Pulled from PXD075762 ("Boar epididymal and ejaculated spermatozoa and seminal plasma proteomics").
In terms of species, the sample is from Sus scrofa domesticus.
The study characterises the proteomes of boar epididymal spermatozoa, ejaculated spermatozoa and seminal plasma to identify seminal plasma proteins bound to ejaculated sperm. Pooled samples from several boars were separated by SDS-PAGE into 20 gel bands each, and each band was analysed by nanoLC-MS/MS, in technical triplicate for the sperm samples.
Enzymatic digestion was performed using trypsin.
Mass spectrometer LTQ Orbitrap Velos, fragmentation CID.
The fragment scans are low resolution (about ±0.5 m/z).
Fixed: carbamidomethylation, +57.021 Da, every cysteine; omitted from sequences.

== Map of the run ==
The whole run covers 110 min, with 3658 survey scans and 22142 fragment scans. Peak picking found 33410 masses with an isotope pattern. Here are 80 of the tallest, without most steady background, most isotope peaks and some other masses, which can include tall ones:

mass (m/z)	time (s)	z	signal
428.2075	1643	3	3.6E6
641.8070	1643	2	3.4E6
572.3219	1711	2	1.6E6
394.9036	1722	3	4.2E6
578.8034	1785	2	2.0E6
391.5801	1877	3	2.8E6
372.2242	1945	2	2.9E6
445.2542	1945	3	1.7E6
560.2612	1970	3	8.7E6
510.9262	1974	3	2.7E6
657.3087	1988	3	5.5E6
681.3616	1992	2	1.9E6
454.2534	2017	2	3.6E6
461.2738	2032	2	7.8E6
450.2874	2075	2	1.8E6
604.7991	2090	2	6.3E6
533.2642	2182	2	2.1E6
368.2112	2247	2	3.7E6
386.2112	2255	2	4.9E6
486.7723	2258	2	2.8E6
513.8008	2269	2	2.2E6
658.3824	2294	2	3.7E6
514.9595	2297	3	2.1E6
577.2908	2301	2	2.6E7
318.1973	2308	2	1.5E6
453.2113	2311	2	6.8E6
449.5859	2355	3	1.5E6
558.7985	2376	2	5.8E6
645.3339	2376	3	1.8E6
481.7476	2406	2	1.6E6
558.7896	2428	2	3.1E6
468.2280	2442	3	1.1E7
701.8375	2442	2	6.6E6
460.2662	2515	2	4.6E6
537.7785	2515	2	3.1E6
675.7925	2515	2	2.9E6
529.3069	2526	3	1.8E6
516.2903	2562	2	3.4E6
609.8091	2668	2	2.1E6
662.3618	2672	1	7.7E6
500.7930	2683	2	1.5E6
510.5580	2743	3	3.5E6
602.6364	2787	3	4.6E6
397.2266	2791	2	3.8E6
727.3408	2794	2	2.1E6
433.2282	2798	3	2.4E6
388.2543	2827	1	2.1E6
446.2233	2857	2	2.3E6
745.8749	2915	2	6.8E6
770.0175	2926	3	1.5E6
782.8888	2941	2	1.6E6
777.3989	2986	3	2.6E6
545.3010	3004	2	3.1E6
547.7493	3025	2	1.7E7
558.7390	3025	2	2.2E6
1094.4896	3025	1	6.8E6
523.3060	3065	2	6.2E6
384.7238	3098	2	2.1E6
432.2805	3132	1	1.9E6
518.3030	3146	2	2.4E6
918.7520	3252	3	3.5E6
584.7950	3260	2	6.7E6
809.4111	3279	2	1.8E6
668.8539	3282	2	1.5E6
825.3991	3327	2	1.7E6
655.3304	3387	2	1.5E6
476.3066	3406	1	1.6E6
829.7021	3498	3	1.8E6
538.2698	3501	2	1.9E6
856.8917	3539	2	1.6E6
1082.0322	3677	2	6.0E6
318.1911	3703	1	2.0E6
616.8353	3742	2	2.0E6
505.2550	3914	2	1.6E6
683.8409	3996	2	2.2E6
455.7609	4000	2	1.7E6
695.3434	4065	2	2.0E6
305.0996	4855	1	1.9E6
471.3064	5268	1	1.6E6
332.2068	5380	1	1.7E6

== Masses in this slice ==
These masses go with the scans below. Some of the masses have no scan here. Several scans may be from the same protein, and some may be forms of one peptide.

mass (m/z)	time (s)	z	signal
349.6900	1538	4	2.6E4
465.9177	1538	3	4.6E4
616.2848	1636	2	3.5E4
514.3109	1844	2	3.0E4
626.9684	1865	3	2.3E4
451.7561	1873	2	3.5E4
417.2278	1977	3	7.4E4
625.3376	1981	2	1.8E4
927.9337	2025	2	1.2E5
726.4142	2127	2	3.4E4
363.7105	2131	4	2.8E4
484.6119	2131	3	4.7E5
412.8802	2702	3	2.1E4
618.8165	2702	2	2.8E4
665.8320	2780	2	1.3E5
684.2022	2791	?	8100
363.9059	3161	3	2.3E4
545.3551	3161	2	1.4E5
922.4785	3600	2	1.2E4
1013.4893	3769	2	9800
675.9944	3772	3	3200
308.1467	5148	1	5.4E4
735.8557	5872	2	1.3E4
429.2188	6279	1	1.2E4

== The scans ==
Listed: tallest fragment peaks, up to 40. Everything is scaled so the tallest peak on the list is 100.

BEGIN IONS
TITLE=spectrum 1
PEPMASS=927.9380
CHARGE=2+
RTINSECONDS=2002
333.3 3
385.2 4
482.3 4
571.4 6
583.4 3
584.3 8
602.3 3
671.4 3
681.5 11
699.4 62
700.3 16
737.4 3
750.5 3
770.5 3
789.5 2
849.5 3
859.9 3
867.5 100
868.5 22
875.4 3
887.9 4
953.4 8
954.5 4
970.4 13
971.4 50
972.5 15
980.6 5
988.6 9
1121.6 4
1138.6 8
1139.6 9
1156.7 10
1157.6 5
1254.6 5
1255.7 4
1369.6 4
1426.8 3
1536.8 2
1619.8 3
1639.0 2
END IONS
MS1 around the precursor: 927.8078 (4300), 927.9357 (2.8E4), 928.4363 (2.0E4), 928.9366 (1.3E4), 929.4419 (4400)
Proposed peptides:
#1 QATQGDCNIPAPPATDAK (confidence 0.99)
Source protein: a variant or close relative of Diazepam-binding inhibitor-like 5 (A0A8W4FAB6)
Interpreted peaks:
y(9): 867.5
y(7): 699.4
b(9)-NH3: 971.4
y(9) 13C: 868.5
y(7) 13C: 700.3
b(9)-NH3 13C: 972.5
b(9)-H2O: 970.4
y(7)-H2O: 681.5
b(11): 1156.7
b(11)-NH3: 1139.6
b(9): 988.6
y(6)-H2O or b(6)-NH3: 584.3
b(11)-H2O: 1138.6
y(12): 1254.6
b(11) 13C: 1157.6
y(10): 980.6
y(12) 13C: 1255.7
y(13): 1369.6
b(16)-H2O: 1619.8
y(9)-H2O: 849.5
y(6): 602.3
y(8): 770.5
y(14): 1426.8
b(8): 875.4
y(3): 333.3
y(15)-H2O: 1536.8

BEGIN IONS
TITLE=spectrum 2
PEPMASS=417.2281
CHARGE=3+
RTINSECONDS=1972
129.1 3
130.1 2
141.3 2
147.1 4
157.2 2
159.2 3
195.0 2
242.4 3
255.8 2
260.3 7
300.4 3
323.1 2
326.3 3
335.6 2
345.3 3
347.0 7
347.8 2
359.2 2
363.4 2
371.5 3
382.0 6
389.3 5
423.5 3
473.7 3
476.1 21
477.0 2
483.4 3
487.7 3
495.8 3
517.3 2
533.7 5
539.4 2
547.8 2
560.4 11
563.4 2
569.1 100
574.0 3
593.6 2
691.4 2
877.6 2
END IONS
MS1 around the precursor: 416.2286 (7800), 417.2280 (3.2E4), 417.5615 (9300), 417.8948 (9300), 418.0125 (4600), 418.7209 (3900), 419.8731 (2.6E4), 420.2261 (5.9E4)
Proposed peptides:
#1 IWRYNQELK (confidence 0.99)
Source protein: Mitochondrial pyruvate carrier (MPC2, A0A8D0ING5)
Interpreted peaks:
y(8)(2+): 569.1
y(7)(2+): 476.1
y(2): 260.3
y(3): 389.3
y(1): 147.1
b(2): 300.4
b(7)(2+): 495.8
y(1)-H2O: 129.1
immonium W: 159.2
y(4): 517.3

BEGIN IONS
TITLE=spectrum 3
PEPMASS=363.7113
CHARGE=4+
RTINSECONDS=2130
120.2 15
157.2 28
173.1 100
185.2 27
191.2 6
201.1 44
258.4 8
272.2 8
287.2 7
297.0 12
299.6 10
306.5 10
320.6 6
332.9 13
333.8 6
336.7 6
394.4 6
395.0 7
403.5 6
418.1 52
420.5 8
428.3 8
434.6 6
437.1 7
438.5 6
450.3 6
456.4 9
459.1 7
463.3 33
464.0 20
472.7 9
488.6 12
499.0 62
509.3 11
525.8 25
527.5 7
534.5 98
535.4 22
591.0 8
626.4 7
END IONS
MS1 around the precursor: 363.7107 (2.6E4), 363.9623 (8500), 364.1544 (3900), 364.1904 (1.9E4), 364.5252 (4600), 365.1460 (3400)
Proposed peptides:
#1 SLALAAAAEHKLEK (confidence 0.90)
Source protein: Sperm equatorial segment protein 1 (SPESP1, A0A8D1HK53)
Interpreted peaks:
a(2): 173.1
y(10)(2+): 534.5
y(9)(2+): 499.0
y(12)(3+): 418.1
b(2): 201.1
y(8)(2+): 463.3
y(9)(3+): 332.9
b(6)-H2O: 509.3
b(7)(2+): 299.6
b(5): 456.4
b(3): 272.2
y(11)(2+): 591.0
y(12)(2+): 626.4
b(6): 527.5

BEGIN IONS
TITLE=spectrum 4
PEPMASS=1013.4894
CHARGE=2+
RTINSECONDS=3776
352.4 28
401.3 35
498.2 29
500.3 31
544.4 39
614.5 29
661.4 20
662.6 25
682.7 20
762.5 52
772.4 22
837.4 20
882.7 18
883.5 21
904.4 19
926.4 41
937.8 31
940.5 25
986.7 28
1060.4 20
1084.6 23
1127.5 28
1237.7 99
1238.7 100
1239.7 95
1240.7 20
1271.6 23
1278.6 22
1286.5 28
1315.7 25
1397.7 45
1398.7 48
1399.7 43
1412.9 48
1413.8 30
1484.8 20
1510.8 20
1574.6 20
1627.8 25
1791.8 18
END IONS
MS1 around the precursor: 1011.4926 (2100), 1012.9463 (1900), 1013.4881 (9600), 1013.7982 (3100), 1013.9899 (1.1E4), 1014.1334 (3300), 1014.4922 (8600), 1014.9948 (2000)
Proposed peptides:
#1 ELCLLCPGDSPAVAAAPER (confidence 0.90)
Source protein: Actin like 7B (A0A8D1MNQ7)
Interpreted peaks:
y(13): 1237.7
y(14) 13C: 1398.7
b(13): 1412.9
y(14): 1397.7
y(3): 401.3
b(13) 13C: 1413.8
b(4)-H2O: 498.2
y(6): 614.5
b(10)-H2O: 1127.5
b(6)-NH3: 772.4
y(17)-H2O(2+): 883.5
y(15): 1510.8

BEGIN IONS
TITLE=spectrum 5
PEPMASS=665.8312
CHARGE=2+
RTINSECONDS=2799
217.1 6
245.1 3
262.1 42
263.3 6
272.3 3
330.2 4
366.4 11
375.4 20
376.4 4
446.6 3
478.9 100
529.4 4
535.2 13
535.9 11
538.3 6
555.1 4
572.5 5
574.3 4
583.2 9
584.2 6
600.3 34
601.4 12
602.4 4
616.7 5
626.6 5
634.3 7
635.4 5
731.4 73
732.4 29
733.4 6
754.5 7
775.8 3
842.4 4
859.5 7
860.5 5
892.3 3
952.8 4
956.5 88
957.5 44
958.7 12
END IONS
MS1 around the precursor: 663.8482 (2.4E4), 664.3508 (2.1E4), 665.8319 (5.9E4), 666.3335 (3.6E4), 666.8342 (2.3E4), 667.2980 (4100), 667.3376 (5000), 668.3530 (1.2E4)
Proposed peptides:
#1 FNIPGAPPASM[Oxidation]GR (confidence 0.99)
Source protein: Rab GDP dissociation inhibitor beta (GDI2, Q6Q7J2)
Interpreted peaks:
y(10)(2+): 478.9
y(10): 956.5
y(7): 731.4
y(10) 13C: 957.5
b(2): 262.1
b(6): 600.3
y(7) 13C: 732.4
b(3): 375.4
y(11)(2+): 535.2
b(6) 13C: 601.4
y(7)(2+): 366.4
b(6)-NH3 or y(12)-H2O(2+): 583.2
y(6): 634.3
y(9): 859.5
b(3) 13C: 376.4
y(9)-NH3: 842.4
b(5): 529.4
b(2)-NH3: 245.1

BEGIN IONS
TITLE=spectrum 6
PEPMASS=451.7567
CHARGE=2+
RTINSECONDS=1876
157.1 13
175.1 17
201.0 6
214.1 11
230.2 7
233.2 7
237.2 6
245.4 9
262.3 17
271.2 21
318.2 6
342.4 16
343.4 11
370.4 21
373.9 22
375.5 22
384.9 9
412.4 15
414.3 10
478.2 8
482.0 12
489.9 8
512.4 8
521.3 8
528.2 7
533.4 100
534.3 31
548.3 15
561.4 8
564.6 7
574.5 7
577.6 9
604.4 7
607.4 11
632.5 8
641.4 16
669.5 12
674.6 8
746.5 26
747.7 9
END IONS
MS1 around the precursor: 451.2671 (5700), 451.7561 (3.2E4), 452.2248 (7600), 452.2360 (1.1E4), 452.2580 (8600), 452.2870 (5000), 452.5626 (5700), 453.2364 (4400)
Proposed peptides:
#1 GVNVSALSR (confidence 0.99)
Source protein: V-type proton ATPase catalytic subunit A (ATP6V1A, Q29048)
Interpreted peaks:
y(5): 533.4
y(5) 13C: 534.3
y(7): 746.5
y(7)(2+): 373.9
y(3): 375.5
b(4): 370.4
b(3): 271.2
y(1): 175.1
y(2): 262.3
b(7): 641.4
b(2): 157.1
y(7) 13C: 747.7
y(6): 632.5
b(6): 528.2

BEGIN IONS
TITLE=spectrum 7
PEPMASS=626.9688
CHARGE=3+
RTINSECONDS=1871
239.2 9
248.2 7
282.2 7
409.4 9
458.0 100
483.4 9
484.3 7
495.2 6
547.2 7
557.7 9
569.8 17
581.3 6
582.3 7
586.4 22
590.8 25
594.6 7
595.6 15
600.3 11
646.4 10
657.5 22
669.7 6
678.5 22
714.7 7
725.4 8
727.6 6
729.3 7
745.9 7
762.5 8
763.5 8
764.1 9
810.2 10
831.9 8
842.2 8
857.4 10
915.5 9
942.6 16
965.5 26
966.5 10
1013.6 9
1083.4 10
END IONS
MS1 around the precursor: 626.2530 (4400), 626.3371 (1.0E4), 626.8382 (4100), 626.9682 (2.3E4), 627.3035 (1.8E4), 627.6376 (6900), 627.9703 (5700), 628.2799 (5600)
Proposed peptides:
#1 SEHPQVTADPCAPWKR (confidence 0.99)
Source protein: Transmembrane protein 89 (A0A8D1IPS1)
Interpreted peaks:
y(7)(2+): 458.0
b(9): 965.5
y(4): 586.4
b(6): 678.5
y(5): 657.5
b(9) 13C: 966.5
y(6)(2+): 409.4
b(9)(2+): 483.4
b(7)-NH3: 762.5
y(14)(2+): 831.9

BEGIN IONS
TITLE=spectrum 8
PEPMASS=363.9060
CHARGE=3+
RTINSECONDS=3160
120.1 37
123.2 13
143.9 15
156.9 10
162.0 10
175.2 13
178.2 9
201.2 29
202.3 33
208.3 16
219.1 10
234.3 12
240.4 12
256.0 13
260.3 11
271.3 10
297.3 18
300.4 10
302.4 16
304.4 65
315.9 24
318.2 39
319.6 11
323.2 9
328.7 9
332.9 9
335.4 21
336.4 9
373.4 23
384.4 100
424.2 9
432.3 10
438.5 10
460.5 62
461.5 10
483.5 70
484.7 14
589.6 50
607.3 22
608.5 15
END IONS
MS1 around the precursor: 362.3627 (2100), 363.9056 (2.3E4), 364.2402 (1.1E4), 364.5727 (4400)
Proposed peptides:
#1 KAIAVFSILK (confidence 0.99)
Source protein: Sperm equatorial segment protein 1 (SPESP1, A0A8D1HK53)
Interpreted peaks:
b(4): 384.4
b(5): 483.5
y(5)(2+): 304.4
y(4): 460.5
immonium F: 120.1
b(6)(2+): 315.9
y(3): 373.4
y(2): 260.3
y(4) 13C: 461.5

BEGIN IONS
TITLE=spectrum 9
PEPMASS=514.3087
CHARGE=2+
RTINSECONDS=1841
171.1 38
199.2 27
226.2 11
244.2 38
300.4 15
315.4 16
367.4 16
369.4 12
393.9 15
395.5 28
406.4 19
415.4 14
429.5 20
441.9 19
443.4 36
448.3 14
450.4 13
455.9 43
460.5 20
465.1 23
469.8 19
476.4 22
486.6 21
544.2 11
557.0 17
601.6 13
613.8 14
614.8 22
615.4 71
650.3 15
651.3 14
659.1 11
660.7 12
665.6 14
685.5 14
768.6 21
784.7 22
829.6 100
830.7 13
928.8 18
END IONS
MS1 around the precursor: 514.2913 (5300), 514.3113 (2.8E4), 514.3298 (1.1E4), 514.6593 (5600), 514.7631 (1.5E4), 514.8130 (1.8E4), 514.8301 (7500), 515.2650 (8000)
Proposed peptides:
#1 VVTLTAGAAPK (confidence 0.99)
Source protein: Chromosome 6 C16orf78 homolog (C6H16orf78, F1REZ4)
Interpreted peaks:
y(9): 829.6
y(7): 615.4
y(10)-H2O(2+): 455.9
a(2): 171.1
y(2): 244.2
y(5): 443.4
b(4)-H2O: 395.5
b(2): 199.2
y(10)(2+): 465.1
b(9): 784.7
y(10): 928.8
y(3): 315.4
b(3): 300.4
y(9)(2+): 415.4
y(9) 13C: 830.7
y(4)-NH3: 369.4
y(2)-H2O: 226.2

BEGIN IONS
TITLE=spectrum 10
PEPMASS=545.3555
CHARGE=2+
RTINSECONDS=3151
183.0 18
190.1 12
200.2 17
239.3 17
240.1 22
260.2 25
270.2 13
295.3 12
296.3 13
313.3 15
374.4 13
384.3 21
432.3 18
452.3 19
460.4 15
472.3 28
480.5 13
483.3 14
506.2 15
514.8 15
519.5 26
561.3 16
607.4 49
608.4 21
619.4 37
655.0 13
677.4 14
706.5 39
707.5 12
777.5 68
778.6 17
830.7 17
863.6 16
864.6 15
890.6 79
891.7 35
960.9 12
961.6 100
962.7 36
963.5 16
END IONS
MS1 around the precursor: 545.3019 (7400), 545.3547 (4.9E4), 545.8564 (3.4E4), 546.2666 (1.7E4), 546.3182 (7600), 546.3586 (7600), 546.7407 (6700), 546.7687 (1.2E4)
The same neutral mass as scan 8, in a different charge state and at about the same time. The peaks in common include that scan's b(4), b(5), y(2) and y(4).
Proposed peptides:
#1 KAIAVFSILK (confidence 0.99)
Source protein: Sperm equatorial segment protein 1 (SPESP1, A0A8D1HK53)
Interpreted peaks:
y(9): 961.6
y(8): 890.6
y(7): 777.5
y(5): 607.4
y(6): 706.5
y(9) 13C: 962.7
y(8) 13C: 891.7
b(9)(2+) or y(9)-H2O(2+): 472.3
y(2): 260.2
y(5) 13C: 608.4
b(4): 384.3
b(2)-NH3: 183.0
y(7) 13C: 778.6
b(2): 200.2
b(8): 830.7
b(3): 313.3
y(4): 460.4
b(5): 483.3
b(3)-NH3: 296.3
b(3)-H2O or y(5)-H2O(2+): 295.3
y(6) 13C: 707.5

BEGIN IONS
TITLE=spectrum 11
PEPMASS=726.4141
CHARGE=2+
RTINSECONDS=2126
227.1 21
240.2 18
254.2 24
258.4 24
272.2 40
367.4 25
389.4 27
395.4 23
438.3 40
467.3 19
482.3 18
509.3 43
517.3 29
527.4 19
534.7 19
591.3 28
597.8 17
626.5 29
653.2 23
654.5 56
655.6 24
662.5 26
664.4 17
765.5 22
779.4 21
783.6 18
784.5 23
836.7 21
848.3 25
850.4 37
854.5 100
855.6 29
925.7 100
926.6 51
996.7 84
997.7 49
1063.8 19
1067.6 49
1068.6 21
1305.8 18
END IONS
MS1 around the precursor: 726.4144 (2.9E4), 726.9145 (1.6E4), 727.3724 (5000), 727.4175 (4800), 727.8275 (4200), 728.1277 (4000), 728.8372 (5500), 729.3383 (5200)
Same neutral mass as scan 3, at another charge and at about the same time. The peaks in common include scan 3's b(3), b(6), y(10)(2+), y(11)(2+) and y(12)(2+).
Proposed peptides:
#1 SLALAAAAEHKLEK (confidence 0.99)
Source protein: Sperm equatorial segment protein 1 (SPESP1, A0A8D1HK53)
Interpreted peaks:
y(7): 854.5
y(8): 925.7
y(9): 996.7
y(5): 654.5
y(8) 13C: 926.6
y(9) 13C: 997.7
y(10): 1067.6
b(6)-H2O: 509.3
b(3): 272.2
b(5)-H2O: 438.3
y(12)(2+): 626.5
y(7) 13C: 855.6
y(4): 517.3
y(11)(2+): 591.3
y(3): 389.4
b(4)-H2O: 367.4
b(3)-H2O: 254.2
y(5) 13C: 655.6
y(6)-H2O: 765.5
y(10) 13C: 1068.6
y(10)(2+): 534.7
b(11): 1063.8
b(6): 527.4
y(6): 783.6
b(13): 1305.8

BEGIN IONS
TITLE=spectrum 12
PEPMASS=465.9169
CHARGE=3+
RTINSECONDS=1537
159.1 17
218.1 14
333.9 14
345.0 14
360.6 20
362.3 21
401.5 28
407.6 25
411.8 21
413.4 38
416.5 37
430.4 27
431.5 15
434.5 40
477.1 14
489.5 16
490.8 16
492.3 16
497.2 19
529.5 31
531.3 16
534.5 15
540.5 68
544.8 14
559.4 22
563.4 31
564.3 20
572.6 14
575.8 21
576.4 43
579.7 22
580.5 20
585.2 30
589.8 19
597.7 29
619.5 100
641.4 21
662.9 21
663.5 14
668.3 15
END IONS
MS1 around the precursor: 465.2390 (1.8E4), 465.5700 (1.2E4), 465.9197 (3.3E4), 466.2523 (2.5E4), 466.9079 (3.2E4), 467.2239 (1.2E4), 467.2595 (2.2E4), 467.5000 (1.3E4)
Proposed peptides:
#1 ASSAHFEHIVVAK (confidence 0.99)
Source protein: Enoyl-CoA hydratase, mitochondrial (ECHS1, A0A287AA21)
Interpreted peaks:
y(11)(2+): 619.5
y(9)(2+) or b(10)(2+): 540.5
b(8)(2+): 434.5
y(11)(3+): 413.4
y(4): 416.5
y(5): 529.5
y(10)(2+): 575.8
y(12)(2+): 662.9
b(10)(3+) or y(9)(3+): 360.6
b(11)(2+): 589.8
b(2): 159.1
b(9)(2+): 490.8
b(10)-H2O(2+) or y(9)-H2O(2+): 531.3
y(2) or a(3): 218.1
y(6)(2+): 333.9

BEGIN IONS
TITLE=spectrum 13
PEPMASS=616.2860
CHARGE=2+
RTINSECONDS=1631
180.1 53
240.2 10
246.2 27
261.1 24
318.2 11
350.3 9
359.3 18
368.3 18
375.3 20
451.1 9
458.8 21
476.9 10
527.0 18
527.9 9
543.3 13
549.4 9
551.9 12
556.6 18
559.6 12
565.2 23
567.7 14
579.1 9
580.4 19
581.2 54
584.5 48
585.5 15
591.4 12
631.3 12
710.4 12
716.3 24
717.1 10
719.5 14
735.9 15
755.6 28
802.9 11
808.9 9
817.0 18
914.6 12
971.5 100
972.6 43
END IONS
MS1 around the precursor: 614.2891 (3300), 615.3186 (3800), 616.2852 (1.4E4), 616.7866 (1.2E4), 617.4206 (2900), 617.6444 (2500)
Proposed peptides:
#1 LM[Oxidation]GPTDPEEAR (confidence 0.99)
Source protein: Thioredoxin domain-containing protein 3 (A0A4X1URH2)
Interpreted peaks:
y(9): 971.5
y(9) 13C: 972.6
y(2): 246.2
y(6): 716.3
b(2): 261.1
y(3): 375.3
y(8): 914.6
b(6): 631.3
b(7)-H2O: 710.4
b(3): 318.2

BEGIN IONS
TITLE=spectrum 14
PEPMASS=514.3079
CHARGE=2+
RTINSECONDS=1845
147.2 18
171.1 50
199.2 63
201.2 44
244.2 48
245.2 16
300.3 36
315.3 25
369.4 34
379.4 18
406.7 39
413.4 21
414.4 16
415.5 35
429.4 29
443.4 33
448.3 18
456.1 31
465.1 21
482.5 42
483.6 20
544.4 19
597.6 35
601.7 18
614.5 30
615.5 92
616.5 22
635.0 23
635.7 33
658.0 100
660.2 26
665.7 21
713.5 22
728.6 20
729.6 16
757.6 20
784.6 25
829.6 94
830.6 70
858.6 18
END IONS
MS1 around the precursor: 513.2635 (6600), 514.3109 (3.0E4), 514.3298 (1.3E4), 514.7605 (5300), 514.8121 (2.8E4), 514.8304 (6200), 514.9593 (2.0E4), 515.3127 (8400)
The same precursor as scan 9 and at about the same time. The peaks in common include scan 9's b(9), y(2), y(3), y(5), y(7), y(9), y(9)(2+) and y(10)(2+).
Proposed peptides:
#1 VVTLTAGAAPK (confidence 0.90)
Source protein: Chromosome 6 C16orf78 homolog (C6H16orf78, F1REZ4)
Interpreted peaks:
y(9): 829.6
y(7): 615.5
b(2): 199.2
y(2): 244.2
b(3): 300.3
y(9)(2+): 415.5
y(5): 443.4
y(3): 315.3
b(9): 784.6
b(8): 713.5
y(7) 13C: 616.5
y(10)(2+): 465.1
b(4): 413.4
y(8): 728.6
y(1): 147.2

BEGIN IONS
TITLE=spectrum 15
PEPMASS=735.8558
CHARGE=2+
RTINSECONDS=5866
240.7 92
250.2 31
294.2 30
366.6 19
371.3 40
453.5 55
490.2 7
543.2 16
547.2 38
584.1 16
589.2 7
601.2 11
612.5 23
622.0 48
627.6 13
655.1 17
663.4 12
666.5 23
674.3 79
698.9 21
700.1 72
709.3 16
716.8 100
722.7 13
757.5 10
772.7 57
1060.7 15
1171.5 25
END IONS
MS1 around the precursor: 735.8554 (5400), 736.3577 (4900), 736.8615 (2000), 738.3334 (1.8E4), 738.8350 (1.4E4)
Proposed peptides: not identified

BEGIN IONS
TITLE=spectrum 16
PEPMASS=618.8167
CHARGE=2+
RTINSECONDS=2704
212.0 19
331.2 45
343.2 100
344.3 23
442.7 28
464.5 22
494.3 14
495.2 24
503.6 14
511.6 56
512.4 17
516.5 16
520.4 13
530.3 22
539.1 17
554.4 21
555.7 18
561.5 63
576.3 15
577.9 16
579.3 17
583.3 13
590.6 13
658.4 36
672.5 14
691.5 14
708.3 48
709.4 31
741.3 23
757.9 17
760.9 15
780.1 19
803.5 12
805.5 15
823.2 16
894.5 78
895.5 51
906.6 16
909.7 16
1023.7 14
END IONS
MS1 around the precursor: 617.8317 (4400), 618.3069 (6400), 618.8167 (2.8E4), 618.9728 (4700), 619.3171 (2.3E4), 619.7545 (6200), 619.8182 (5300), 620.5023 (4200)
Proposed peptides:
#1 DVKWEFTPSK (confidence 0.99)
Source protein: V-type proton ATPase catalytic subunit A (ATP6V1A, Q29048)
Interpreted peaks:
b(3): 343.2
y(7): 894.5
y(9)(2+): 561.5
y(8)(2+): 511.6
y(7) 13C: 895.5
y(6): 708.3
y(3): 331.2
b(5): 658.4
y(5): 579.3
b(7): 906.6
b(6): 805.5

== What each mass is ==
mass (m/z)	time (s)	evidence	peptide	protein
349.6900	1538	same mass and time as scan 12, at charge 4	ASSAHFEHIVVAK	ECHS1
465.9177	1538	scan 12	ASSAHFEHIVVAK	ECHS1
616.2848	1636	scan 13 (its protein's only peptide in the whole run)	LM[Oxidation]GPTDPEEAR	Thioredoxin domain-containing protein 3 (A0A4X1URH2) (rests on one peptide)
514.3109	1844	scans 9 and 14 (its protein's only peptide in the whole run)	VVTLTAGAAPK	C6H16orf78 (rests on one peptide)
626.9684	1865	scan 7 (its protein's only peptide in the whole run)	SEHPQVTADPCAPWKR	Transmembrane protein 89 (A0A8D1IPS1) (rests on one peptide)
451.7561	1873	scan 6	GVNVSALSR	ATP6V1A
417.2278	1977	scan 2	IWRYNQELK	MPC2
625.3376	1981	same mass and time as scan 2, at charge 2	IWRYNQELK	MPC2
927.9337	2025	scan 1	QATQGDCNIPAPPATDAK	a variant or close relative of Diazepam-binding inhibitor-like 5 (A0A8W4FAB6)
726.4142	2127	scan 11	SLALAAAAEHKLEK	SPESP1
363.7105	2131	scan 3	SLALAAAAEHKLEK	SPESP1
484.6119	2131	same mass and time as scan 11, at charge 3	SLALAAAAEHKLEK	SPESP1
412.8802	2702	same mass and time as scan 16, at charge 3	DVKWEFTPSK	ATP6V1A
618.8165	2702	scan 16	DVKWEFTPSK	ATP6V1A
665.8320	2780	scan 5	FNIPGAPPASM[Oxidation]GR	GDI2
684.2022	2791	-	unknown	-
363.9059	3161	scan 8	KAIAVFSILK	SPESP1
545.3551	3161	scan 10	KAIAVFSILK	SPESP1
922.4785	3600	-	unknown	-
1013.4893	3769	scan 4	ELCLLCPGDSPAVAAAPER	Actin like 7B (A0A8D1MNQ7)
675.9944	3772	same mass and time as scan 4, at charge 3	ELCLLCPGDSPAVAAAPER	Actin like 7B (A0A8D1MNQ7)
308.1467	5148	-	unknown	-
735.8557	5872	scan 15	unknown	-
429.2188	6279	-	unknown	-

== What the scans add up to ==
- Scans 3, 8, 10 and 11: 2 peptides of Sperm equatorial segment protein 1 (SPESP1, A0A8D1HK53). These scans cover residues 250-263 and 312-321 of its 352 residues.
- Scans 6 and 16: 2 peptides of V-type proton ATPase catalytic subunit A (ATP6V1A, Q29048). These scans cover residues 121-139 of its 617 residues.